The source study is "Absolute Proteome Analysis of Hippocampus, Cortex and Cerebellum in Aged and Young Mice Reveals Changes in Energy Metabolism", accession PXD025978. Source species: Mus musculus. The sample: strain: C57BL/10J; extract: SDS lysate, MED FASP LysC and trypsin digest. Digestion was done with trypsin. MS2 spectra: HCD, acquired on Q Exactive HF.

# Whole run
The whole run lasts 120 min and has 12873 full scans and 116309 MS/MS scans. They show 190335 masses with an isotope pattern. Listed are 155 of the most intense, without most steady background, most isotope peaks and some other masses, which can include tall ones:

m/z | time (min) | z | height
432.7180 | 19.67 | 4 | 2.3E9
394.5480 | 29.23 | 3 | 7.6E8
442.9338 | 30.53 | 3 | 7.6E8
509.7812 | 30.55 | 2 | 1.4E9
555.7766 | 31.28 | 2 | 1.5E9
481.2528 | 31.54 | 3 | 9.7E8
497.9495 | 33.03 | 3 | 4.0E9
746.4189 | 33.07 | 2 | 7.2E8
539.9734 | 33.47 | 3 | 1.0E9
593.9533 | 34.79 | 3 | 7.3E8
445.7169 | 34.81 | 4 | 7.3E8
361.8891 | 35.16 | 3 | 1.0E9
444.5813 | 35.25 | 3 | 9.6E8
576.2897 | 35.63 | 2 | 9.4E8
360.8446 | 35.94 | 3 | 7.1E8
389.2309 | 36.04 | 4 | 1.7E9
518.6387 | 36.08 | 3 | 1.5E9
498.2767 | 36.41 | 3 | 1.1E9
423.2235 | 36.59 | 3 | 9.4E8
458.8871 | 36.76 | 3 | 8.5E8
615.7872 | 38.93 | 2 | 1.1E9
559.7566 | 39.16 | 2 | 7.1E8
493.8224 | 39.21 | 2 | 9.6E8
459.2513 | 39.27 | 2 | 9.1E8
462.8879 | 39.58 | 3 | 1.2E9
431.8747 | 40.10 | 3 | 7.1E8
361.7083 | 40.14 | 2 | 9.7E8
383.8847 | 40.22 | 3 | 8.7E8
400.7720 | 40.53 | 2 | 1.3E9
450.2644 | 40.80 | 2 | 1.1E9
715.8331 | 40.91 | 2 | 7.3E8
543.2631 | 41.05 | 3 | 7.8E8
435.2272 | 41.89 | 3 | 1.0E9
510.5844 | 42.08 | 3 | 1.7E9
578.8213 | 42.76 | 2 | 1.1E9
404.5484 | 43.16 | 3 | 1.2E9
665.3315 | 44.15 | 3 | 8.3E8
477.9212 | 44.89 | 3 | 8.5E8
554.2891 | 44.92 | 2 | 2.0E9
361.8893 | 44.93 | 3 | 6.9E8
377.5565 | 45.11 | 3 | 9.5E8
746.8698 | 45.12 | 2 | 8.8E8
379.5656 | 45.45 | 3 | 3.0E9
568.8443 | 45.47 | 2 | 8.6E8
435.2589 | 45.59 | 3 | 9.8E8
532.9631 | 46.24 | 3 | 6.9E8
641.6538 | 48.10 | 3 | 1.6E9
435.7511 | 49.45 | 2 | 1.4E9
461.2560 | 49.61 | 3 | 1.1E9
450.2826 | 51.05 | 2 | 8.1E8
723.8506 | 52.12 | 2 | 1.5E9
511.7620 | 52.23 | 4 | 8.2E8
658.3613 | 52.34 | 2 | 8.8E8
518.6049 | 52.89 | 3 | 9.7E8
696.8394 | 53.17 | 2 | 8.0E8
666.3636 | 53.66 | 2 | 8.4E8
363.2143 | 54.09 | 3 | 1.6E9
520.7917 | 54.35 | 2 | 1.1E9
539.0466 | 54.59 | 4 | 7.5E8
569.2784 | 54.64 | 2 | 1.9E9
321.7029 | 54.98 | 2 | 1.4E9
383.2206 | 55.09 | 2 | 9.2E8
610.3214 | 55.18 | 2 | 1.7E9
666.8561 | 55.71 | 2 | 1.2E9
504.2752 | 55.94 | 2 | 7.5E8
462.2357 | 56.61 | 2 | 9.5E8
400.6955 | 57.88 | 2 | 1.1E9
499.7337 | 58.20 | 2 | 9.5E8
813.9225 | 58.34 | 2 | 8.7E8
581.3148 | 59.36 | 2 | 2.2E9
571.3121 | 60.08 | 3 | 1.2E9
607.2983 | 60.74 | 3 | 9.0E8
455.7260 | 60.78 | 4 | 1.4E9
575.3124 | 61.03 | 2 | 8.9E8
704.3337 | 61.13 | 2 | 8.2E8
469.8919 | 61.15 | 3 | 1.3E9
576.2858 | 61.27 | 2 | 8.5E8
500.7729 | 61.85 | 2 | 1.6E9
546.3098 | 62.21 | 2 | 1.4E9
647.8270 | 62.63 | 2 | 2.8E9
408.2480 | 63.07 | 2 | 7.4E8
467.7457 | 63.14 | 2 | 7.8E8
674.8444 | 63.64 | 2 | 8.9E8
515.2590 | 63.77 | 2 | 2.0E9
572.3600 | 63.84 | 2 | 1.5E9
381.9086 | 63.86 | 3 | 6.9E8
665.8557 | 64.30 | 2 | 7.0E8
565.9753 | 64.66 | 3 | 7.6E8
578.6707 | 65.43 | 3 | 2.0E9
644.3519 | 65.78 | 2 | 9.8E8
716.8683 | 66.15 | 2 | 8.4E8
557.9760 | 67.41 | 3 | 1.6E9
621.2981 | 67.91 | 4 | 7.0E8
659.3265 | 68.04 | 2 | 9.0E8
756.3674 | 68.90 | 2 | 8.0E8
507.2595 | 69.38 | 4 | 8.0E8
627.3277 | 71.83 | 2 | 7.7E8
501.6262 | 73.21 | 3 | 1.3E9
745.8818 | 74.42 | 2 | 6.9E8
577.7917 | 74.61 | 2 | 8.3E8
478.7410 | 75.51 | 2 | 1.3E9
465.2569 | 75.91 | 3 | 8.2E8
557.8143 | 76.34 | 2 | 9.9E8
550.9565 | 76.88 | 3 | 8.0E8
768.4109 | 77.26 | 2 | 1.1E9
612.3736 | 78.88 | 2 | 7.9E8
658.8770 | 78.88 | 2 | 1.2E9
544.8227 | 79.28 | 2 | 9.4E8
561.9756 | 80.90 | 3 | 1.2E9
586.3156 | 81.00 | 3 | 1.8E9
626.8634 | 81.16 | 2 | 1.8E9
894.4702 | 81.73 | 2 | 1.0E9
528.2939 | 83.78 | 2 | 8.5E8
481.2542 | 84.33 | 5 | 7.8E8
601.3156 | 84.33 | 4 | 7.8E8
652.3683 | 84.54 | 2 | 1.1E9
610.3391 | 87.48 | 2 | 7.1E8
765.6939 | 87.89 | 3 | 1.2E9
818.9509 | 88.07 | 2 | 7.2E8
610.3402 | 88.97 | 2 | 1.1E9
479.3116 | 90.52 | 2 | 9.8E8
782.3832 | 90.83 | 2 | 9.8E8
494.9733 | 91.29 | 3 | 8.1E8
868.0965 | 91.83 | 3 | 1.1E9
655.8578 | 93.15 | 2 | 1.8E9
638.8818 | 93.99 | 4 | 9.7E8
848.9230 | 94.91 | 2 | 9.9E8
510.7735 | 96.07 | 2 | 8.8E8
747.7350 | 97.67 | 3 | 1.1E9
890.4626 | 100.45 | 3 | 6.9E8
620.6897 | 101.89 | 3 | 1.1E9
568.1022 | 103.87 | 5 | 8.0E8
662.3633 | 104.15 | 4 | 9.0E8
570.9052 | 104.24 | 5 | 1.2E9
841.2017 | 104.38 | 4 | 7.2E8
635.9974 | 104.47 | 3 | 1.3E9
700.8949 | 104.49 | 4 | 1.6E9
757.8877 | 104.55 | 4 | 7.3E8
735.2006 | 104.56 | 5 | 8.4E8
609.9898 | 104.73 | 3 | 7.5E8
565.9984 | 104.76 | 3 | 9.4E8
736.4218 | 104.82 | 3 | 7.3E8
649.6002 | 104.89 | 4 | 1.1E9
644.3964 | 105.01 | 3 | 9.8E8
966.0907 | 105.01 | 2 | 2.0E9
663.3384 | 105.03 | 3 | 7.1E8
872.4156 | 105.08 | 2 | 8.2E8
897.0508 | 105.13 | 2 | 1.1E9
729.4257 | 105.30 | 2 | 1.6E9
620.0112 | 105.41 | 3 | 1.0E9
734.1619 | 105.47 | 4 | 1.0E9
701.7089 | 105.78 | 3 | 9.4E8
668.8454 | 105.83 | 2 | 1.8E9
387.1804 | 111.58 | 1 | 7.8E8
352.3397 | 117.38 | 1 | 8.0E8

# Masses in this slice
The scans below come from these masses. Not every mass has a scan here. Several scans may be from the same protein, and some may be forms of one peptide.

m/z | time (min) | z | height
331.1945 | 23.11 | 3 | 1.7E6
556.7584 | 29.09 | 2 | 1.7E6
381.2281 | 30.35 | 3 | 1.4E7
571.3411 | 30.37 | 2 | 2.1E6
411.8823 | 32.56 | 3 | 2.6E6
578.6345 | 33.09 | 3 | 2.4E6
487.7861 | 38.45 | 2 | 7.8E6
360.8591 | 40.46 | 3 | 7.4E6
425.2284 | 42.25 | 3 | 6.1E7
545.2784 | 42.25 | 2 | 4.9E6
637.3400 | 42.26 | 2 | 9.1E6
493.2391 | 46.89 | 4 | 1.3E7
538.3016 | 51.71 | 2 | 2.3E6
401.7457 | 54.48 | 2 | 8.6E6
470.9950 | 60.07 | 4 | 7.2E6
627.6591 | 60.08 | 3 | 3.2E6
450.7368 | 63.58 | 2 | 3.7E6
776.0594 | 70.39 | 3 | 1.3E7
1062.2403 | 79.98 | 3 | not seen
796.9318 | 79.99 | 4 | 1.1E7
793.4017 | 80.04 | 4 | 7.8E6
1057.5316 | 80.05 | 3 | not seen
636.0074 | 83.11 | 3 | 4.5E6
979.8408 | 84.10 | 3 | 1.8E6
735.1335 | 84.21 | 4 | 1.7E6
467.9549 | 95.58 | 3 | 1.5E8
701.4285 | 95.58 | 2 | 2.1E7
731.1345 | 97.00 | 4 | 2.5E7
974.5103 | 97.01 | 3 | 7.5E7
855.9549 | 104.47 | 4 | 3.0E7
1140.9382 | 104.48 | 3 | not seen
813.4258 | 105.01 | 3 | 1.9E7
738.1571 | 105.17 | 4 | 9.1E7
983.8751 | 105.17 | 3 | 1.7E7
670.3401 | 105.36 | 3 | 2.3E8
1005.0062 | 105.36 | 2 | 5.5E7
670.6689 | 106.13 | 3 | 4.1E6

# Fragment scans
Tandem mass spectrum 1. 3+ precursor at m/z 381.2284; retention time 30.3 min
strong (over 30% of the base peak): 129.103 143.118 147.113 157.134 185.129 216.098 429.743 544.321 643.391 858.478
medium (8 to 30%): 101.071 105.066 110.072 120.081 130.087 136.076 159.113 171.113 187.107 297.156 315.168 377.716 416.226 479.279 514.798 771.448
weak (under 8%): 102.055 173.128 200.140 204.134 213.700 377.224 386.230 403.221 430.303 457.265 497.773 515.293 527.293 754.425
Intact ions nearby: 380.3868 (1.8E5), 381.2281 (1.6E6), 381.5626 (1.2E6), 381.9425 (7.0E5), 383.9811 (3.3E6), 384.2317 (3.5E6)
Sequence: LAVSQVPRSGK
Assignment confidence: high
From: Transketolase (Tkt, P40142)
Peak labels: 544.321 (y5) | 157.134 (a2) | 858.478 (y8) | 643.391 (y6) | 216.098 (int(SQ)) | 429.743 (y8^2) | 143.118 (int(AV-CO)) | 185.129 (b2) | 129.103 (y1-H2O) | 147.113 (y1) | 130.087 (y1-NH3) | 771.448 (y7) | 101.071 (Q immonium) | 479.279 (y9^2) | 171.113 (int(AV)) | 187.107 (y2-NH3) | 315.168 (int(VSQ)) | 377.716 (y7-NH3^2) | 297.156 (int(VSQ-H2O)) | 514.798 (y10^2) | 377.224 (y7-H2O^2) | 527.293 (y5-NH3) | 204.134 (y2) | 386.230 (y7^2) | 754.425 (y7-NH3)

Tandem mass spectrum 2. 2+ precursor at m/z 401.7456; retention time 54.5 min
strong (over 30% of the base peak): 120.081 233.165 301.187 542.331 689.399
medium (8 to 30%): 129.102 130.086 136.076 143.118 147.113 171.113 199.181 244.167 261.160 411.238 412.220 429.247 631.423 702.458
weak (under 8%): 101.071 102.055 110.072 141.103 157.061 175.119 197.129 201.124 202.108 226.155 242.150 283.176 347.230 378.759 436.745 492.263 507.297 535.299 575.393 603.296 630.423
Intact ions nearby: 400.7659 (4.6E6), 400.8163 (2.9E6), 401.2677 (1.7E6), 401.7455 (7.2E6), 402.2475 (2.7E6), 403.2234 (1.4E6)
Sequence: LFLQGPK
Assignment confidence: fairly high
From: Pyruvate carboxylase, mitochondrial (Pc, Q05920)
Peak labels: 542.331 (y5) | 689.399 (y6) | 120.081 (F immonium) | 233.165 (a2) | 301.187 (y3) | 147.113 (y1) | 129.102 (y1-H2O) | 261.160 (b2) | 130.086 (y1-NH3) | 429.247 (y4) | 244.167 (y2) | 412.220 (y4-NH3) | 411.238 (y4-H2O) | 101.071 (Q immonium) | 226.155 (y2-H2O) | 242.150 (int(LQ)) | 283.176 (y3-H2O)

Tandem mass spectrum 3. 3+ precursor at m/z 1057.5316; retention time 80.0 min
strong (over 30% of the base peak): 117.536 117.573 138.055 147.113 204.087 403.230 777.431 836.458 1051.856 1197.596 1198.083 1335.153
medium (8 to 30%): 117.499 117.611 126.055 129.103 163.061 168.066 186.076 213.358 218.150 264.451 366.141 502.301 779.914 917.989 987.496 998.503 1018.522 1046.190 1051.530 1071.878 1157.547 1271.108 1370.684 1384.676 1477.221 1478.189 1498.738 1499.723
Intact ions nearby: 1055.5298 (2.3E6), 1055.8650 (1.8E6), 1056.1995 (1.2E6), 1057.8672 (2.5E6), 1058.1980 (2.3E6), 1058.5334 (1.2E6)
Sequence: GICFIRTSRPENAIIYSNNEDFQVGQAK
Assignment confidence: fairly high
From: Transketolase (Tkt, P40142)
Peak labels: 1051.856 (precursor-NH3^3) | 1197.596 (b21^2) | 403.230 (y4) | 1335.153 (b23^2) | 836.458 (b15^2) | 147.113 (y1) | 777.431 (y7) | 218.150 (y2) | 917.989 (b16^2) | 1051.530 (precursor-H2O^3) | 1384.676 (b24^2) | 779.914 (b14^2) | 502.301 (y5) | 1271.108 (b22^2) | 129.103 (y1-H2O) | 1477.221 (b26^2) | 1018.522 (b18^2)

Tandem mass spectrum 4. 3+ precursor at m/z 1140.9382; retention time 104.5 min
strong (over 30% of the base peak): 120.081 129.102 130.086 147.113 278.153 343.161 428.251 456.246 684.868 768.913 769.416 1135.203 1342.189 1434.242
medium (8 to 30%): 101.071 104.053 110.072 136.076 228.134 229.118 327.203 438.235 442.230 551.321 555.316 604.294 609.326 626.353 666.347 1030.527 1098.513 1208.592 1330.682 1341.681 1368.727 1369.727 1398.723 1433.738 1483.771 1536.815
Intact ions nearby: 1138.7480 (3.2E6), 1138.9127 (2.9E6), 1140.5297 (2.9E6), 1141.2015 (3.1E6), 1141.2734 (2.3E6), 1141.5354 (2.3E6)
Sequence: LDNLVAIFDINRLGQSDPAPLQHQVDIYQK
Assignment confidence: fairly high
From: Transketolase (Tkt, P40142)
Peak labels: 343.161 (b3) | 1434.242 (y25^2 iso1) | 147.113 (y1) | 120.081 (F immonium) | 456.246 (b4) | 769.416 (b14-NH3^2) | 129.102 (y1-H2O) | 428.251 (a4) | 1342.189 (y23^2 iso1) | 684.868 (y11^2) | 768.913 (y13^2) | 130.086 (y1-NH3) | 1483.771 (b27-NH3^2) | 1433.738 (y25^2) | 551.321 (y4) | 1536.815 (y13) | 110.072 (H immonium) | 438.235 (y3) | 101.071 (Q immonium) | 626.353 (b6) | 1341.681 (y23^2) | 1030.527 (y8) | 555.316 (b5) | 442.230 (int(DNLV)) | 136.076 (Y immonium) | 609.326 (b6-NH3) | 229.118 (b2) | 1369.727 (b25-NH3^2) | 228.134 (int(NL)) | 1368.727 (y11) | 666.347 (y5) | 327.203 (int(NLV))

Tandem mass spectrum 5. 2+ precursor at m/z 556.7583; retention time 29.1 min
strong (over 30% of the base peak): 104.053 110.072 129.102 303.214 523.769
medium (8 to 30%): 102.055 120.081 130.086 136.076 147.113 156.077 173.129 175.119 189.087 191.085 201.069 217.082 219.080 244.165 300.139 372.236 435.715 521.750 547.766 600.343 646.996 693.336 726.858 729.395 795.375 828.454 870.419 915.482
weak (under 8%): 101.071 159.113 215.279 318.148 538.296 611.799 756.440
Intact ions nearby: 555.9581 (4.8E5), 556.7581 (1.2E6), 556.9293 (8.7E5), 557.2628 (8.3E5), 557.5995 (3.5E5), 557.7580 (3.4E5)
Sequence: no reliable match

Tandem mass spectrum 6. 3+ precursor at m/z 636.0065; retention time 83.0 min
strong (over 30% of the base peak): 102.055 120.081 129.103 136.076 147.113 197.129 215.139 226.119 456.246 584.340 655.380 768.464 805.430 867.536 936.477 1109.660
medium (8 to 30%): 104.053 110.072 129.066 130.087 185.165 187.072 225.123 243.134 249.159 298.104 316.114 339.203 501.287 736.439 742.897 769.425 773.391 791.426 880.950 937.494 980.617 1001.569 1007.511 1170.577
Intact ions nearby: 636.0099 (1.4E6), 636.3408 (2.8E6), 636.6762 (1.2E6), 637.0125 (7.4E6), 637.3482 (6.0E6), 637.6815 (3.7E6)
Sequence: PQLLQGVYAMGFNRPSK
Assignment confidence: fairly high
From: ATP-dependent RNA helicase DDX19A (Ddx19a, Q61655)
Peak labels: 136.076 (Y immonium) | 129.103 (y1-H2O) | 120.081 (F immonium) | 805.430 (y7) | 147.113 (y1) | 226.119 (b2) | 936.477 (y8) | 1007.511 (y9) | 130.087 (y1-NH3) | 1170.577 (y10) | 104.053 (M immonium) | 736.439 (b7) | 339.203 (b3)

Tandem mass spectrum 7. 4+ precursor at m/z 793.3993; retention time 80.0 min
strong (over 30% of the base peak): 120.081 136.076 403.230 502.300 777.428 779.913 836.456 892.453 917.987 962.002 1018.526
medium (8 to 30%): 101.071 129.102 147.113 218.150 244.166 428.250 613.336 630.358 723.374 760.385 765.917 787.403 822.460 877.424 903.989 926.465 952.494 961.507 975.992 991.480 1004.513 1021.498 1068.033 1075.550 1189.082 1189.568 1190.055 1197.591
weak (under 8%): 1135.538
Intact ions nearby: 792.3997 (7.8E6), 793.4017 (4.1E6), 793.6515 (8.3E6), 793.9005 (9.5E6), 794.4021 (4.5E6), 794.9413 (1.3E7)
Same neutral mass as scan 3, at another charge and at about the same time. The peaks in common include scan 3's b16^2, b18^2, b21^2, y1, y2, y4, y5 and y7.
Sequence: GICFIRTSRPENAIIYSNNEDFQVGQAK
Assignment confidence: high
From: Transketolase (Tkt, P40142)
Peak labels: 836.456 (b15^2) | 779.913 (b14^2) | 403.230 (y4) | 917.987 (b16^2) | 892.453 (y8) | 502.300 (y5) | 136.076 (Y immonium) | 120.081 (F immonium) | 962.002 (b17^2 iso1) | 1018.526 (b18^2) | 777.428 (y7) | 630.358 (y6) | 961.507 (b17^2) | 218.150 (y2) | 723.374 (b13^2) | 1197.591 (b21^2) | 147.113 (y1) | 129.102 (y1-H2O) | 1021.498 (y9) | 952.494 (b17-H2O^2) | 1075.550 (b19^2) | 613.336 (y6-NH3) | 760.385 (b20^3) | 101.071 (Q immonium) | 1135.538 (y10)

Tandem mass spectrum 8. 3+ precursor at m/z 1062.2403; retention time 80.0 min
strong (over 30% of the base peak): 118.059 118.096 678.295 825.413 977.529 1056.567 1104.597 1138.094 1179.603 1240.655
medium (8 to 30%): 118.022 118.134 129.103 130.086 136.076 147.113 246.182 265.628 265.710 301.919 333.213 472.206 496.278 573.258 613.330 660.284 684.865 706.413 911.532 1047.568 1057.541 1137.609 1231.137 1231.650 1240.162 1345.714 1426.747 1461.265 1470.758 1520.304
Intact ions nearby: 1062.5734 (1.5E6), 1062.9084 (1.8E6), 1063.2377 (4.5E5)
Sequence: LIRSNLVDNTNQVEVLQRDPSSPLYSVK
Assignment confidence: fairly high
From: ATP-dependent RNA helicase DDX19A (Ddx19a, Q61655)
Peak labels: 1104.597 (b19^2) | 977.529 (y9) | 1240.655 (b11) | 1056.567 (precursor-NH3^3) | 147.113 (y1) | 911.532 (b8) | 1231.650 (y11-NH3) | 333.213 (y3) | 1240.162 (b22^2) | 1470.758 (y26-H2O^2) | 129.103 (y1-H2O) | 706.413 (y6) | 130.086 (y1-NH3) | 1426.747 (b25^2) | 1231.137 (b22-H2O^2) | 684.865 (b12^2) | 246.182 (y2) | 496.278 (y4) | 136.076 (Y immonium) | 1461.265 (b26-H2O^2)

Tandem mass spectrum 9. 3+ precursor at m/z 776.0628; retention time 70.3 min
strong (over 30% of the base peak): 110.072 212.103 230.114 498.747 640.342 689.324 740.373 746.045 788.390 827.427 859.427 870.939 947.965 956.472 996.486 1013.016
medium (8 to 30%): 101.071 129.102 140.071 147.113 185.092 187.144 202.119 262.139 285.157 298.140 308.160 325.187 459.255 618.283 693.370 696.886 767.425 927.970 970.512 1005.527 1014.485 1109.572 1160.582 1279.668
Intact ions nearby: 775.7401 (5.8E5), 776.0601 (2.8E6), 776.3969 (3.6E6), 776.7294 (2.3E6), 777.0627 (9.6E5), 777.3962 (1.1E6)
Sequence: DSLASN[Deamidated]IIHLTPQNQPHPSAGK
Assignment confidence: low
Next best: DSLASNIIHLTPQNQPHPSAGK as its M+1 isotope [very low]
Either deamidation, or the instrument picked a heavier isotope.
From: Calmodulin-regulated spectrin-associated protein 1 (Camsap1, A2AHC3), if the peptide is right
Peak labels, taking the likeliest candidate: 110.072 (H immonium) | 298.140 (b3-H2O) | 147.113 (y1) | 101.071 (Q immonium) | 970.512 (y18^2) | 459.255 (y5) | 129.102 (y1-H2O) | 1160.582 (y11) | 693.370 (y7)

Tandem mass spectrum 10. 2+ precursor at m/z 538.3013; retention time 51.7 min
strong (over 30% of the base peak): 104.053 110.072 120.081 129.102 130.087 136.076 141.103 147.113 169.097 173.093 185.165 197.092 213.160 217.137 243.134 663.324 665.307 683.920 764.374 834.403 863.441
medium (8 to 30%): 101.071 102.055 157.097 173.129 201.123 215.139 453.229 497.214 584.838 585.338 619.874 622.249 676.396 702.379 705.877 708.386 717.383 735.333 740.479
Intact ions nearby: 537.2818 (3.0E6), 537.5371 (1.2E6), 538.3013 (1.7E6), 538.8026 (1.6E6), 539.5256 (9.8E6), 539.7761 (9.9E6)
Sequence: VLVTTNVCAR
Assignment confidence: fairly high
From: ATP-dependent RNA helicase DDX19A (Ddx19a, Q61655)
Peak labels: 863.441 (y8) | 764.374 (y7) | 185.165 (a2) | 213.160 (b2) | 663.324 (y6)

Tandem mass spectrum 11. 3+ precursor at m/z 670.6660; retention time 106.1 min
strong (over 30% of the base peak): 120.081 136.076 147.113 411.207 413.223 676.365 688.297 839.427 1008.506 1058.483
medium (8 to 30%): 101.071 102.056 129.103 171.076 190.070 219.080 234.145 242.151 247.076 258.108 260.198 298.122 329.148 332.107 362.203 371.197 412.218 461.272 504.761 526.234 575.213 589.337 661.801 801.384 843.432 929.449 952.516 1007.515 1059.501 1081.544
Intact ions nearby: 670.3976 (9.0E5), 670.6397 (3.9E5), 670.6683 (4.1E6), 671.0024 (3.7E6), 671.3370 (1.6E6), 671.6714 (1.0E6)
Sequence: N[Deamidated]MAEQIIQEIYSQVQSK
Assignment confidence: high
From: Transketolase (Tkt, P40142)
Peak labels: 839.427 (y7) | 136.076 (Y immonium) | 676.365 (y6) | 688.297 (b6) | 411.207 (y7-H2O^2) | 147.113 (y1) | 1058.483 (b9) | 234.145 (y2) | 102.056 (E immonium) | 101.071 (Q immonium) | 952.516 (y8) | 575.213 (b5) | 801.384 (b7) | 258.108 (int(EQ)) | 129.103 (y1-H2O) | 362.203 (y3) | 219.080 (a2) | 1081.544 (y9) | 461.272 (y4) | 589.337 (y5) | 242.151 (int(QI)) | 247.076 (b2) | 929.449 (b8) | 329.148 (int(AEQ))

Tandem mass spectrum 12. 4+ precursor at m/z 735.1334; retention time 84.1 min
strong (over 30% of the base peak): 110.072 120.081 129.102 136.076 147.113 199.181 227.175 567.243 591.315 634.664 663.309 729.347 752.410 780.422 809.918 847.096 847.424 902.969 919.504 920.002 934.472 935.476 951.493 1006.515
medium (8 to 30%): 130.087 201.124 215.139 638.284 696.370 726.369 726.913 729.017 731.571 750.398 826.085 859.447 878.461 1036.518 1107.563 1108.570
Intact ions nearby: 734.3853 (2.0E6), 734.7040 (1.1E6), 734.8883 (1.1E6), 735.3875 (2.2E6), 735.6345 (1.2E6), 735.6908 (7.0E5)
Sequence: ILATPPQEDAPSVDIANIRM[Oxidation]PTPPSYK
Assignment confidence: fairly high
From: Transketolase (Tkt, P40142)
Peak labels: 951.493 (y17^2) | 847.424 (y23^3 iso1) | 567.243 (int(PPQED)) | 199.181 (a2) | 591.315 (y5) | 147.113 (y1) | 136.076 (Y immonium) | 227.175 (b2) | 129.102 (y1-H2O) | 809.918 (y14^2) | 847.096 (y23^3) | 634.664 (y17^3) | 752.410 (y13^2) | 902.969 (y16^2) | 130.087 (y1-NH3) | 638.284 (int(PPQEDA)) | 859.447 (y15^2)

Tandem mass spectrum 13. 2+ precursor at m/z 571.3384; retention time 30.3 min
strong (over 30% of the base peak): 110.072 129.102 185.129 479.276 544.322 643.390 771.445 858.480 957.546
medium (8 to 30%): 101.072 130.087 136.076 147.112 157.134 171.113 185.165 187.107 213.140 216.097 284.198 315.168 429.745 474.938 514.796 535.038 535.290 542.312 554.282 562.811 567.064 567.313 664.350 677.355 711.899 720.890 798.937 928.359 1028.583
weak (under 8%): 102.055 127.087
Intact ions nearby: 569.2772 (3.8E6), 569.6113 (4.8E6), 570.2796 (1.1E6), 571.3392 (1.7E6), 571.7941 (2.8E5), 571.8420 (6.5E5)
Same neutral mass as scan 1, at another charge and at about the same time. Recurring here: scan 1's y1, y5, y6, y7, y8, y8^2, y9^2 and y10^2.
Sequence: LAVSQVPRSGK
Assignment confidence: high
From: Transketolase (Tkt, P40142)
Peak labels: 858.480 (y8) | 185.129 (b2) | 544.322 (y5) | 479.276 (y9^2) | 643.390 (y6) | 129.102 (y1-H2O) | 771.445 (y7) | 957.546 (y9) | 147.112 (y1) | 429.745 (y8^2) | 157.134 (a2) | 130.087 (y1-NH3) | 514.796 (y10^2) | 101.072 (Q immonium) | 284.198 (b3) | 171.113 (int(AV)) | 1028.583 (y10) | 216.097 (int(SQ)) | 315.168 (int(VSQ)) | 187.107 (y2-NH3)

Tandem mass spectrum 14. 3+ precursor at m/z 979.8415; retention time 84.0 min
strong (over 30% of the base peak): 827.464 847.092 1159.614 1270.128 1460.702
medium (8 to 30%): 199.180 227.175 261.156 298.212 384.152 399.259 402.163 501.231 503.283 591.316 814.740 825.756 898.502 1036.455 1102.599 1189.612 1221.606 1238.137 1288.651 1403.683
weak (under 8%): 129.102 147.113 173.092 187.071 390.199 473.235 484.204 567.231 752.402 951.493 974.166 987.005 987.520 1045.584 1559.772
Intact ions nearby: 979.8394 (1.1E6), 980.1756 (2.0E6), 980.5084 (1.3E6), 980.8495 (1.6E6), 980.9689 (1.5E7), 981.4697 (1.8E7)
The same neutral mass as scan 12, in a different charge state and at about the same time. Recurring here: that scan's b2, y1, y5, y13^2 and y17^2.
Sequence: ILATPPQEDAPSVDIANIRM[Oxidation]PTPPSYK
Assignment confidence: fairly high
From: Transketolase (Tkt, P40142)
Peak labels: 1270.128 (y23^2) | 227.175 (b2) | 1238.137 (y23-CH4SO^2) | 1221.606 (y22^2) | 199.180 (a2) | 298.212 (b3) | 591.316 (y5) | 399.259 (b4) | 951.493 (y17^2) | 987.005 (y18^2) | 147.113 (y1) | 752.402 (y13^2) | 129.102 (y1-H2O) | 974.166 (precursor-NH3^3)

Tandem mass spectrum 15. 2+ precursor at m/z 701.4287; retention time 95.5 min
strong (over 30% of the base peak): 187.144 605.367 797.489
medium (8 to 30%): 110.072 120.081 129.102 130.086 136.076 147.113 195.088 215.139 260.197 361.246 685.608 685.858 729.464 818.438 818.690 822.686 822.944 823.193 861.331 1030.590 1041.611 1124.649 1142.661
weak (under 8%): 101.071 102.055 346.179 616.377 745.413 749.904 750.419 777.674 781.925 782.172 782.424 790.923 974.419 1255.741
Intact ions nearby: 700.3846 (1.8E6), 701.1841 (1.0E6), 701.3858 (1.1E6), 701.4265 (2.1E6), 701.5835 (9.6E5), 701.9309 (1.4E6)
Sequence: ISIRVLDPFTIK
Assignment confidence: fairly high
From: Transketolase (Tkt, P40142)
Peak labels: 797.489 (b7) | 605.367 (y5) | 187.144 (int(TI-CO)) | 147.113 (y1) | 129.102 (y1-H2O) | 130.086 (y1-NH3) | 120.081 (F immonium) | 260.197 (y2) | 1142.661 (b10) | 1124.649 (b10-H2O) | 361.246 (y3) | 215.139 (int(TI)) | 1041.611 (b9) | 346.179 (int(PFT)) | 1255.741 (b11)

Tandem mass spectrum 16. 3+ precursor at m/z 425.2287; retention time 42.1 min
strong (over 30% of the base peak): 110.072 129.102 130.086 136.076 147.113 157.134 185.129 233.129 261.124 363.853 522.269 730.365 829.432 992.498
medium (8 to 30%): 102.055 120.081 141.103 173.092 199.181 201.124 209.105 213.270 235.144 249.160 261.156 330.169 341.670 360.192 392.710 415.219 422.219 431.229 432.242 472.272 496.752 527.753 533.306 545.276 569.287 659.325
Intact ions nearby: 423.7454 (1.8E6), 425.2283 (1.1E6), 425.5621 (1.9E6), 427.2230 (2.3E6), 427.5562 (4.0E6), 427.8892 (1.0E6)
Sequence: IAPYVAHNFNK
Assignment confidence: high
From: Pyruvate carboxylase, mitochondrial (Pc, Q05920)
Peak labels: 157.134 (a2) | 233.129 (int(PY-CO)) | 129.102 (y1-H2O) | 110.072 (H immonium) | 136.076 (Y immonium) | 730.365 (y6) | 261.124 (int(PY)) | 147.113 (y1) | 185.129 (b2) | 829.432 (y7) | 130.086 (y1-NH3) | 363.853 (y9^3) | 522.269 (y4) | 992.498 (y8) | 545.276 (y9^2) | 659.325 (y5) | 120.081 (F immonium) | 496.752 (y8^2) | 415.219 (y7^2) | 360.192 (int(PYV)) | 209.105 (int(AH)) | 261.156 (y2) | 431.229 (int(APYV)) | 422.219 (int(VAHN)) | 330.169 (y5^2)

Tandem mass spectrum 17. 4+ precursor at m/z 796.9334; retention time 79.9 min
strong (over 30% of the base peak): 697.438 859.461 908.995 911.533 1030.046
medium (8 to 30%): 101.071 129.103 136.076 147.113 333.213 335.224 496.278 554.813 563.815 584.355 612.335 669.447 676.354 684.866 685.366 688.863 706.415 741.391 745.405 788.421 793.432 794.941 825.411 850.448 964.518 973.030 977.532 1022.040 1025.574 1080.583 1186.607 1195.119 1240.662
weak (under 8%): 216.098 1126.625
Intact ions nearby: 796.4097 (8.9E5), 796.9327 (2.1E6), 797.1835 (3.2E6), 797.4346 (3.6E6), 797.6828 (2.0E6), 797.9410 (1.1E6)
Same neutral mass as scan 8, at another charge and at about the same time. Shared peaks include scan 8's b8, b11, b12^2, y1, y3, y4, y6 and y9.
Sequence: LIRSNLVDNTNQVEVLQRDPSSPLYSVK
Assignment confidence: high
From: ATP-dependent RNA helicase DDX19A (Ddx19a, Q61655)
Peak labels: 859.461 (y15^2) | 908.995 (y16^2) | 697.438 (b6) | 911.533 (b8) | 1030.046 (y18^2) | 794.941 (y14^2) | 977.532 (y9) | 973.030 (y17^2) | 745.405 (y13^2) | 1025.574 (b9) | 584.355 (b5) | 147.113 (y1) | 685.366 (b12^2 iso1) | 684.866 (b12^2) | 676.354 (b12-NH3^2) | 964.518 (y17-NH3^2) | 136.076 (Y immonium) | 129.103 (y1-H2O) | 563.815 (b10^2) | 706.415 (y6) | 688.863 (y12^2) | 333.213 (y3) | 850.448 (y15-H2O^2) | 101.071 (Q immonium) | 554.813 (b10-H2O^2) | 1240.662 (b11) | 496.278 (y4) | 1126.625 (b10) | 216.098 (int(NT))

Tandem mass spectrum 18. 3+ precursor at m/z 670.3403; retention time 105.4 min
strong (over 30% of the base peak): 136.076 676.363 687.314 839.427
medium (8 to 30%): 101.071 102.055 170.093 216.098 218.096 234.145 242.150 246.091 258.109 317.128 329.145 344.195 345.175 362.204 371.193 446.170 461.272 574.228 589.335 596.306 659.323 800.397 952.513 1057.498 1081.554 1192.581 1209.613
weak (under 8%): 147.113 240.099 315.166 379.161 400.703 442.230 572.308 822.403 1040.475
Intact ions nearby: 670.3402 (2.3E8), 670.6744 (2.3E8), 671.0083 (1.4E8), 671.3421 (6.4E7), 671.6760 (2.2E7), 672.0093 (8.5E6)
Compared with scan 11, the neutral mass is about 0.98 Da lighter. Recurring here: that scan's y2, y3, y4, y5, y6, y7, y8 and y9. Shifted by that mass: scan 11's b5 to 574.228, b6 to 687.314, b7 to 800.397, b9 to 1057.498.
Sequence: NMAEQIIQEIYSQVQSK
Assignment confidence: high
From: Transketolase (Tkt, P40142)
Peak labels: 839.427 (y7) | 676.363 (y6) | 687.314 (b6) | 136.076 (Y immonium) | 574.228 (b5) | 101.071 (Q immonium) | 258.109 (int(EQ)) | 246.091 (b2) | 1081.554 (y9) | 952.513 (y8) | 218.096 (a2) | 461.272 (y4) | 1057.498 (b9) | 362.204 (y3) | 234.145 (y2) | 329.145 (int(AEQ)) | 371.193 (int(EQI)) | 800.397 (b7) | 317.128 (b3) | 1209.613 (y10) | 589.335 (y5) | 242.150 (int(QI)) | 446.170 (b4) | 102.055 (E immonium) | 345.175 (y3-NH3) | 344.195 (y3-H2O) | 1192.581 (y10-NH3) | 216.098 (int(SQ)) | 659.323 (a6) | 596.306 (y10-H2O^2) | 442.230 (int(AEQI)) | 147.113 (y1) | 379.161 (int(YSQ)) | 1040.475 (b9-NH3) | 822.403 (y7-NH3) | 315.166 (int(SQV)) | 572.308 (y5-NH3) | 240.099 (int(EQ-H2O))

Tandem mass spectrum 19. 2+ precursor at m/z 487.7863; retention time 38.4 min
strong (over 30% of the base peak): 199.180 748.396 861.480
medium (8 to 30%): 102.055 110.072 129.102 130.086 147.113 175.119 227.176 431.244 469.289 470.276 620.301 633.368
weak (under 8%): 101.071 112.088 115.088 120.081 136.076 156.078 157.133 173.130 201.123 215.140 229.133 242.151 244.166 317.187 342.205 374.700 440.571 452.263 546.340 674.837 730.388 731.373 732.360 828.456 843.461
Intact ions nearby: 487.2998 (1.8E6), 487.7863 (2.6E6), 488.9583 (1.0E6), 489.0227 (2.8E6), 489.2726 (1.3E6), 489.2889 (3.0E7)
Sequence: ILDSARATK
Assignment confidence: high
From: Transketolase (Tkt, P40142)
Peak labels: 748.396 (y7) | 199.180 (a2) | 861.480 (y8) | 633.368 (y6) | 431.244 (y8^2) | 129.102 (y1-H2O) | 147.113 (y1) | 227.176 (b2) | 130.086 (y1-NH3) | 730.388 (y7-H2O) | 731.373 (y7-NH3) | 374.700 (y7^2) | 546.340 (y5) | 317.187 (y6^2) | 828.456 (b8) | 342.205 (b3) | 843.461 (y8-H2O) | 112.088 (R-NH3 immonium)

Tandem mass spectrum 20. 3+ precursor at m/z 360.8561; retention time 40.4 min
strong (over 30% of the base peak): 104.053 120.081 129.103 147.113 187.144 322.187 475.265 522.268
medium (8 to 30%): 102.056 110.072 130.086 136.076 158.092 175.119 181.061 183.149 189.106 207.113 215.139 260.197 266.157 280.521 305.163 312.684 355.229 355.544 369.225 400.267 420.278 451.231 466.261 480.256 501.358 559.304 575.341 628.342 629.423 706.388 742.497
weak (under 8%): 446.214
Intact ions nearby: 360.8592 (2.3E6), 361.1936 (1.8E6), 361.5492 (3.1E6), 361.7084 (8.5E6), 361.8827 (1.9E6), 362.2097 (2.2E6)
Sequence: MSRALAEFR
Assignment confidence: fairly high
From: Pyruvate carboxylase, mitochondrial (Pc, Q05920)
Peak labels: 475.265 (y8^2) | 120.081 (F immonium) | 322.187 (y2) | 104.053 (M immonium) | 522.268 (y4) | 175.119 (y1) | 451.231 (y3) | 102.056 (E immonium) | 466.261 (y8-H2O^2) | 706.388 (y6) | 559.304 (b5) | 158.092 (y1-NH3) | 305.163 (y2-NH3) | 446.214 (b4)

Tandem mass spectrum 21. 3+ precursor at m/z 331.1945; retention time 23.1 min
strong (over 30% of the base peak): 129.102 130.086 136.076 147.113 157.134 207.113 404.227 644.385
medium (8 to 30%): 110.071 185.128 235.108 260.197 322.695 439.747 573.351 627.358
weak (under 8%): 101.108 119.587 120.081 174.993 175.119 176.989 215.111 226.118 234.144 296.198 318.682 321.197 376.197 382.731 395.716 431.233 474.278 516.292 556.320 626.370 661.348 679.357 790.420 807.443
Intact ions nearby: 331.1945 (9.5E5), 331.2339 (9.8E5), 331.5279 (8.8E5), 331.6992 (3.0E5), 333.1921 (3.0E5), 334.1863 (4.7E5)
Sequence: LAYAVRGNK
Assignment confidence: high
From: ATP-dependent RNA helicase DDX19A (Ddx19a, Q61655)
Peak labels: 147.113 (y1) | 136.076 (Y immonium) | 157.134 (a2) | 644.385 (y6) | 207.113 (int(AY-CO)) | 129.102 (y1-H2O) | 130.086 (y1-NH3) | 404.227 (y7^2) | 439.747 (y8^2) | 185.128 (b2) | 573.351 (y5) | 235.108 (int(AY)) | 627.358 (y6-NH3) | 322.695 (y6^2) | 556.320 (y5-NH3) | 395.716 (y7-NH3^2) | 807.443 (y7) | 474.278 (y4) | 790.420 (y7-NH3) | 431.233 (y8-NH3^2) | 101.108 (K immonium)

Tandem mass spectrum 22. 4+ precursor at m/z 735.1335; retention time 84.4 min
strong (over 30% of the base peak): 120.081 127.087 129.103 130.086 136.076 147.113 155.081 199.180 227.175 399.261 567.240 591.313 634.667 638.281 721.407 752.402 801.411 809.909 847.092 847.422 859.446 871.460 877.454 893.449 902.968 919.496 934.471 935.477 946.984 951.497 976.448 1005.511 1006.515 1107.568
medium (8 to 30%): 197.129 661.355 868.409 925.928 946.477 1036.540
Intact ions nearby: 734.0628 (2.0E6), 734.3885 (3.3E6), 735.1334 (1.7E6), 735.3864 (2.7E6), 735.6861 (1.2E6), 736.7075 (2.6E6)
Same precursor as scan 12 and at about the same time. Shared peaks include scan 12's y5, y13^2, y14^2, y15^2, y16^2, y17^2, y17^3 and y23^3.
Sequence: ILATPPQEDAPSVDIANIRM[Oxidation]PTPPSYK
Assignment confidence: fairly high
From: Transketolase (Tkt, P40142)
Peak labels: 951.497 (y17^2) | 847.422 (y23^3 iso1) | 634.667 (y17^3) | 567.240 (int(PPQED)) | 199.180 (a2) | 591.313 (y5) | 147.113 (y1) | 129.103 (y1-H2O) | 227.175 (b2) | 919.496 (y17-CH4SO^2) | 136.076 (Y immonium) | 847.092 (y23^3) | 752.402 (y13^2) | 809.909 (y14^2) | 902.968 (y16^2) | 399.261 (b4) | 801.411 (y14-NH3^2) | 859.446 (y15^2) | 130.086 (y1-NH3) | 638.281 (int(PPQEDA)) | 1036.540 (b10)

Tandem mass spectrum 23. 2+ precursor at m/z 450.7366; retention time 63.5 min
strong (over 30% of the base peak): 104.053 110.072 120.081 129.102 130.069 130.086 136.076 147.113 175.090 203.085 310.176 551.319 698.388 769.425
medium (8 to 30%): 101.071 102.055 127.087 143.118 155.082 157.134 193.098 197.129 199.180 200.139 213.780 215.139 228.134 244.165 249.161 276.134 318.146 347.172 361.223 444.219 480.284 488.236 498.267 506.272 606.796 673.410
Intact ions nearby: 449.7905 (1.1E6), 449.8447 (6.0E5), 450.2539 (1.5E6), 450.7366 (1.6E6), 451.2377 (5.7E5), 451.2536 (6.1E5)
Sequence: MAFAGIYK
Assignment confidence: high
From: Transketolase (Tkt, P40142)
Peak labels: 104.053 (M immonium) | 120.081 (F immonium) | 175.090 (a2) | 136.076 (Y immonium) | 129.102 (y1-H2O) | 147.113 (y1) | 698.388 (y6) | 310.176 (y2) | 769.425 (y7) | 203.085 (b2) | 130.086 (y1-NH3) | 551.319 (y5) | 480.284 (y4) | 276.134 (int(FAG)) | 347.172 (int(AFAG))

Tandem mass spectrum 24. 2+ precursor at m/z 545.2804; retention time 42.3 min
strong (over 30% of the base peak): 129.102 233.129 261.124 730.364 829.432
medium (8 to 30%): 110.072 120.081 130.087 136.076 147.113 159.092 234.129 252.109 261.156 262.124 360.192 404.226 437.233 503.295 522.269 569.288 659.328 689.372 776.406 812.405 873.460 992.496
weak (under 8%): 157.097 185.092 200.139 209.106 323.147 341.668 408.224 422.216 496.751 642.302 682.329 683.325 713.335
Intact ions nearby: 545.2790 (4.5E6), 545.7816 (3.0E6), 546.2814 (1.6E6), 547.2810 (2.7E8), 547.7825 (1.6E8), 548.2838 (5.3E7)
Against scan 16, this peptide measures about 184.12 Da lighter. The two peak together, so the shorter may have broken off the longer in the ion source. Shared peaks include scan 16's y1, y2, y4, y5, y6, y7, y8 and y8^2.
Sequence: PYVAHNFNK
Assignment confidence: high
From: Pyruvate carboxylase, mitochondrial (Pc, Q05920)
Peak labels: 233.129 (a2) | 261.124 (b2) | 829.432 (y7) | 730.364 (y6) | 129.102 (y1-H2O) | 992.496 (y8) | 136.076 (Y immonium) | 147.113 (y1) | 659.328 (y5) | 522.269 (y4) | 360.192 (b3) | 130.087 (y1-NH3) | 110.072 (H immonium) | 261.156 (y2) | 234.129 (a2 iso1) | 812.405 (y7-NH3) | 120.081 (F immonium) | 252.109 (int(HN)) | 323.147 (int(AHN)) | 422.216 (int(VAHN)) | 496.751 (y8^2) | 642.302 (y5-NH3) | 713.335 (y6-NH3) | 341.668 (b6^2) | 682.329 (b6) | 408.224 (y3)

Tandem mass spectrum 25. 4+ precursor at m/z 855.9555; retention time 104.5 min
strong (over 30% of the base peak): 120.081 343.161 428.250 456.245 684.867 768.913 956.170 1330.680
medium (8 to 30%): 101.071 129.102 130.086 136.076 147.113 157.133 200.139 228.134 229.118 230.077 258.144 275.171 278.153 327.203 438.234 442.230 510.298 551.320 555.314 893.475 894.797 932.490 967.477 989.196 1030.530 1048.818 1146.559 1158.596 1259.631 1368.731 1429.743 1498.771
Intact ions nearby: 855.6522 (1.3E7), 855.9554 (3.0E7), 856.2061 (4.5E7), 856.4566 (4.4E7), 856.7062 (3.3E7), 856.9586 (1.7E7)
The same neutral mass as scan 4, in a different charge state and at about the same time. The peaks in common include that scan's b5, y1, y3, y4, y8, y11, y11^2 and y13^2.
Sequence: LDNLVAIFDINRLGQSDPAPLQHQVDIYQK
Assignment confidence: high
From: Transketolase (Tkt, P40142)
Peak labels: 343.161 (b3) | 768.913 (y13^2) | 120.081 (F immonium) | 684.867 (y11^2) | 456.245 (b4) | 428.250 (a4) | 956.170 (y25^3) | 1030.530 (y8) | 147.113 (y1) | 101.071 (Q immonium) | 438.234 (y3) | 129.102 (y1-H2O) | 229.118 (b2) | 1368.731 (y11) | 200.139 (int(NL-CO)) | 551.320 (y4) | 894.797 (y23^3) | 1158.596 (y9) | 136.076 (Y immonium) | 932.490 (y24^3) | 228.134 (int(NL)) | 130.086 (y1-NH3) | 989.196 (y26^3) | 1259.631 (y22-NH3^2) | 327.203 (int(NLV)) | 258.144 (y2-NH3) | 555.314 (b5) | 442.230 (int(DNLV)) | 275.171 (y2) | 893.475 (y7) | 230.077 (int(DN))

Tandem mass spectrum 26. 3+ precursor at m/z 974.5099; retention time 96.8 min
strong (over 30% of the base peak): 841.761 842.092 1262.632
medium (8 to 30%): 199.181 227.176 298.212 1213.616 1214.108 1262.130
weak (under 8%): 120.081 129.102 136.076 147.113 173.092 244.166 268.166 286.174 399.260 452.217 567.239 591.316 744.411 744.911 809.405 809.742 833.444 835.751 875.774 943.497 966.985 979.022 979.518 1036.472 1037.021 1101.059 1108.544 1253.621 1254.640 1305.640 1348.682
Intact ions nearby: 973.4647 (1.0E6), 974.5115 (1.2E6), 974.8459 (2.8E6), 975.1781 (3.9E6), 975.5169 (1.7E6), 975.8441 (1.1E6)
Relative to scan 14, this peptide measures about 15.99 Da lighter. The peaks in common include that scan's b2, b3, b4, y1 and y5. Shifted by that mass, divided by the ion's charge: that scan's y13^2 to 744.411, y17^2 to 943.497, y18^2 to 979.022, y22^2 to 1213.616, y23^2 to 1262.130.
Sequence: ILATPPQEDAPSVDIANIRMPTPPSYK
Assignment confidence: fairly high
From: Transketolase (Tkt, P40142)
Peak labels: 1262.632 (y23^2 iso1) | 1262.130 (y23^2) | 1214.108 (y22^2 iso1) | 227.176 (b2) | 199.181 (a2) | 298.212 (b3) | 1213.616 (y22^2) | 591.316 (y5) | 979.518 (y18^2 iso1) | 567.239 (int(PPQED)) | 943.497 (y17^2) | 399.260 (b4) | 147.113 (y1) | 744.911 (y13^2 iso1) | 744.411 (y13^2) | 1101.059 (y20^2) | 1253.621 (y23-NH3^2) | 979.022 (y18^2) | 833.444 (b8-NH3) | 129.102 (y1-H2O) | 136.076 (Y immonium) | 268.166 (int(LAT-H2O)) | 1254.640 (b24-NH3^2) | 286.174 (int(LAT)) | 452.217 (y8-NH3^2)

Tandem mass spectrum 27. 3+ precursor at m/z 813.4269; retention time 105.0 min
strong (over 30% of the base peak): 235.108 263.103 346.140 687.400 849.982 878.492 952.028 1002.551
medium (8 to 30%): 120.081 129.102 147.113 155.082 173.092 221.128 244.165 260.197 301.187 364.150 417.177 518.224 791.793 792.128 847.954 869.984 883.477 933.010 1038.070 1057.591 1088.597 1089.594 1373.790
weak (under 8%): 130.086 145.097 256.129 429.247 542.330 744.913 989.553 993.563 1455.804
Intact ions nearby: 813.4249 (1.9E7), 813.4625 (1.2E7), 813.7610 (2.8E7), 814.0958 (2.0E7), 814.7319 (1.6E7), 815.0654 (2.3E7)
Against scan 2, this peptide measures about 1635.78 Da heavier. Shared peaks include that scan's y1, y2, y3, y4 and y5.
Sequence: DFTATFGPLDSLNTRLFLQGPK
Assignment confidence: high
From: Pyruvate carboxylase, mitochondrial (Pc, Q05920)
Peak labels: 878.492 (y16^2) | 235.108 (a2) | 952.028 (y17^2) | 849.982 (y15^2) | 1002.551 (y18^2) | 346.140 (b3-H2O) | 263.103 (b2) | 687.400 (y12^2) | 301.187 (y3) | 120.081 (F immonium) | 1038.070 (y19^2) | 364.150 (b3) | 417.177 (b4-H2O) | 147.113 (y1) | 244.165 (y2) | 129.102 (y1-H2O) | 1088.597 (y20^2) | 173.092 (int(TA)) | 518.224 (b5-H2O) | 869.984 (y16-NH3^2) | 155.082 (int(GP)) | 1373.790 (y12) | 130.086 (y1-NH3) | 429.247 (y4) | 744.913 (y13^2) | 542.330 (y5) | 145.097 (int(TA-CO))

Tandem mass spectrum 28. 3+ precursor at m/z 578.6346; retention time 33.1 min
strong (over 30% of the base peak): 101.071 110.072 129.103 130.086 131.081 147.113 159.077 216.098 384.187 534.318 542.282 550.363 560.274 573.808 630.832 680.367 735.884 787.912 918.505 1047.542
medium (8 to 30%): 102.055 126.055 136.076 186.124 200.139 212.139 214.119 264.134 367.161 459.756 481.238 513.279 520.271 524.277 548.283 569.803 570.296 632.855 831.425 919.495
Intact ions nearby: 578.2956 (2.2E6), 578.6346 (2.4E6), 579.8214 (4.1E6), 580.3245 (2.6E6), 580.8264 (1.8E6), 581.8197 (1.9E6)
Sequence: ASSQVNVEGQSRLTEK as its M+1 isotope
Assignment confidence: high
From: Regulator of G-protein signaling 10 (Rgs10, Q9CQE5)
Peak labels: 630.832 (y11^2) | 680.367 (y12^2) | 129.103 (y1-H2O) | 147.113 (y1) | 216.098 (int(SQ)) | 1047.542 (y9) | 159.077 (b2) | 101.071 (Q immonium) | 787.912 (y14^2) | 131.081 (a2) | 735.884 (y13-NH3^2) | 573.808 (y10^2) | 130.086 (y1-NH3) | 918.505 (y8) | 524.277 (y9^2) | 186.124 (int(VN-CO)) | 214.119 (int(VN)) | 102.055 (E immonium) | 831.425 (y15^2) | 459.756 (y8^2)

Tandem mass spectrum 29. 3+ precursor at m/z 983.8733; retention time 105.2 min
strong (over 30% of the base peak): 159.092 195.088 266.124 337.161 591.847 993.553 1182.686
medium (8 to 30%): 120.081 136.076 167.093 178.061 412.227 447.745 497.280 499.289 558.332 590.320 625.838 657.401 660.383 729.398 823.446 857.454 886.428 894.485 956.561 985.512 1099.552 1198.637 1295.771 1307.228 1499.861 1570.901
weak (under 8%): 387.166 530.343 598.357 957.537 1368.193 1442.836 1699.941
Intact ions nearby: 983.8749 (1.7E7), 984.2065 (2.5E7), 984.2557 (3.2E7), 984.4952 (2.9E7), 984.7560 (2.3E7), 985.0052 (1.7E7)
Sequence: GHAAPILYAVWAEAGFLPEAELLNLRK
Assignment confidence: high
From: Transketolase (Tkt, P40142)
Peak labels: 1182.686 (y10) | 266.124 (b3) | 195.088 (b2) | 993.553 (b10) | 337.161 (b4) | 591.847 (y10^2) | 159.092 (W immonium) | 120.081 (F immonium) | 1499.861 (y13) | 894.485 (b9) | 1295.771 (y11) | 447.745 (b9^2) | 136.076 (Y immonium) | 660.383 (b7) | 1570.901 (y14) | 590.320 (b11^2) | 1307.228 (y23^2) | 823.446 (b8) | 497.280 (b10^2) | 558.332 (int(PILYA)) | 625.838 (b12^2) | 412.227 (b8^2) | 657.401 (int(PILYAV)) | 167.093 (a2) | 1699.941 (y15) | 530.343 (y4) | 387.166 (int(WAE)) | 1442.836 (y12)

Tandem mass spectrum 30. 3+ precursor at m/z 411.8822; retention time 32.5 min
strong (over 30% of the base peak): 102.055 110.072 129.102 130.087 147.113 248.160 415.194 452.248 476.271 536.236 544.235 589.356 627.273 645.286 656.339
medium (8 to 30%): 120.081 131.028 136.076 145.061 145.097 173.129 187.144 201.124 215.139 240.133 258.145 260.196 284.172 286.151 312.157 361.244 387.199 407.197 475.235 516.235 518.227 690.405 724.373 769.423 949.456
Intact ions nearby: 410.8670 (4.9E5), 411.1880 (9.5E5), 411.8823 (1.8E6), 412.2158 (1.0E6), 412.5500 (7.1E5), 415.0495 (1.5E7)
Sequence: REEETLDTIK
Assignment confidence: high
From: ATP-dependent RNA helicase DDX19A (Ddx19a, Q61655)
Peak labels: 147.113 (y1) | 129.102 (y1-H2O) | 476.271 (y4) | 544.235 (b4) | 102.055 (E immonium) | 130.087 (y1-NH3) | 415.194 (b3) | 645.286 (b5) | 589.356 (y5) | 627.273 (b5-H2O) | 187.144 (int(TL-CO)) | 361.244 (y3) | 286.151 (b2) | 690.405 (y6) | 260.196 (y2) | 387.199 (a3) | 215.139 (int(TL))

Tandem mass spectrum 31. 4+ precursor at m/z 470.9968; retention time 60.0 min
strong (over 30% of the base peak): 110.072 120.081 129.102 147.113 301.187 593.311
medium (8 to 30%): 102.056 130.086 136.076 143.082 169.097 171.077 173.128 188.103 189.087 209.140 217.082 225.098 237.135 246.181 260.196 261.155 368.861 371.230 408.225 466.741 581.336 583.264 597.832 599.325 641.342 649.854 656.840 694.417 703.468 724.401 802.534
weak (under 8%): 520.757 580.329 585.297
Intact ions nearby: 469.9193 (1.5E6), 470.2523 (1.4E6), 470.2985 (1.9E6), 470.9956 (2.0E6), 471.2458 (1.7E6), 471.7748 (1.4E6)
Sequence: HSMNILNRIQEHFNK
Assignment confidence: fairly high
From: ATP-dependent RNA helicase DDX19A (Ddx19a, Q61655)
Peak labels: 110.072 (H immonium) | 147.113 (y1) | 129.102 (y1-H2O) | 593.311 (y9^2) | 120.081 (F immonium) | 130.086 (y1-NH3) | 649.854 (y10^2) | 225.098 (b2) | 583.264 (b5) | 641.342 (y10-NH3^2) | 466.741 (precursor-NH3^4) | 102.056 (E immonium) | 261.155 (y2) | 408.225 (y3)

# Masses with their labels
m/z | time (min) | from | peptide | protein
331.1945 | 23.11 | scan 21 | LAYAVRGNK | Ddx19a
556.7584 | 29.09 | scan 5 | unlabelled | -
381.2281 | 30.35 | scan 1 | LAVSQVPRSGK | Tkt
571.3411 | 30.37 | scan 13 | LAVSQVPRSGK | Tkt
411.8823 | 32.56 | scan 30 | REEETLDTIK | Ddx19a
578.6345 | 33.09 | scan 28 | ASSQVNVEGQSRLTEK as its M+1 isotope | Rgs10
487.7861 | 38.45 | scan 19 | ILDSARATK | Tkt
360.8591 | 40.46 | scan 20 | MSRALAEFR | Pc
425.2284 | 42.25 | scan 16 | IAPYVAHNFNK | Pc
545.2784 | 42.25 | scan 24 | PYVAHNFNK | Pc
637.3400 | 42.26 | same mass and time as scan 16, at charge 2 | IAPYVAHNFNK | Pc
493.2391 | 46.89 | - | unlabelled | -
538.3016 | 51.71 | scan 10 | VLVTTNVCAR | Ddx19a
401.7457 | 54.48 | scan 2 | LFLQGPK | Pc
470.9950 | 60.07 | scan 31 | HSMNILNRIQEHFNK | Ddx19a
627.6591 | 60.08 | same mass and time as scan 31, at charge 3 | HSMNILNRIQEHFNK | Ddx19a
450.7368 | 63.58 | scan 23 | MAFAGIYK | Tkt
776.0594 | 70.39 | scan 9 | DSLASN[Deamidated]IIHLTPQNQPHPSAGK (only a guess) | Camsap1, if the peptide is right
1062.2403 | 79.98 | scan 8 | LIRSNLVDNTNQVEVLQRDPSSPLYSVK | Ddx19a
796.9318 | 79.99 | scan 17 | LIRSNLVDNTNQVEVLQRDPSSPLYSVK | Ddx19a
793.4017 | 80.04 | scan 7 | GICFIRTSRPENAIIYSNNEDFQVGQAK | Tkt
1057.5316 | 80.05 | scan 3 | GICFIRTSRPENAIIYSNNEDFQVGQAK | Tkt
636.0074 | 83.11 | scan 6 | PQLLQGVYAMGFNRPSK | Ddx19a
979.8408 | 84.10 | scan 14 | ILATPPQEDAPSVDIANIRM[Oxidation]PTPPSYK | Tkt
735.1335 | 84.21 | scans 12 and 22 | ILATPPQEDAPSVDIANIRM[Oxidation]PTPPSYK | Tkt
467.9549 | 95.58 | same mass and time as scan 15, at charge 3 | ISIRVLDPFTIK | Tkt
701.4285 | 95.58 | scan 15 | ISIRVLDPFTIK | Tkt
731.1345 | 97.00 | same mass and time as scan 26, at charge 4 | ILATPPQEDAPSVDIANIRMPTPPSYK | Tkt
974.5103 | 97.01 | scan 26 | ILATPPQEDAPSVDIANIRMPTPPSYK | Tkt
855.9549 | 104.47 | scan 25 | LDNLVAIFDINRLGQSDPAPLQHQVDIYQK | Tkt
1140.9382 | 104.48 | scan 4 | LDNLVAIFDINRLGQSDPAPLQHQVDIYQK | Tkt
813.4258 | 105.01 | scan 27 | DFTATFGPLDSLNTRLFLQGPK | Pc
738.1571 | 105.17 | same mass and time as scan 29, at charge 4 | GHAAPILYAVWAEAGFLPEAELLNLRK | Tkt
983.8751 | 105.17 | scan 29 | GHAAPILYAVWAEAGFLPEAELLNLRK | Tkt
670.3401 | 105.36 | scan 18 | NMAEQIIQEIYSQVQSK | Tkt
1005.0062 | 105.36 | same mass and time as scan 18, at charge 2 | NMAEQIIQEIYSQVQSK | Tkt
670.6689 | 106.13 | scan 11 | N[Deamidated]MAEQIIQEIYSQVQSK | Tkt

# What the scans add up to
- Scans 1, 3, 4, 7, 11, 12, 13, 14, 15, 18, 19, 22, 23, 25, 26 and 29: 9 peptides of Transketolase (Tkt, P40142). These scans cover residues 76-102, 167-204, 265-281, 284-310, 466-493, 527-538, 545-553 and 587-597 of its 623 residues.
- Scans 2, 16, 20, 24 and 27: 5 peptides of Pyruvate carboxylase, mitochondrial (Pc, Q05920). These scans cover residues 443-451, 590-600 and 1022-1043 of its 1178 residues.
- Scans 6, 8, 10, 17, 21, 30 and 31: 6 peptides of ATP-dependent RNA helicase DDX19A (Ddx19a, Q61655). These scans cover residues 64-91, 100-116, 193-201, 298-307, 385-394 and 446-460 of its 478 residues.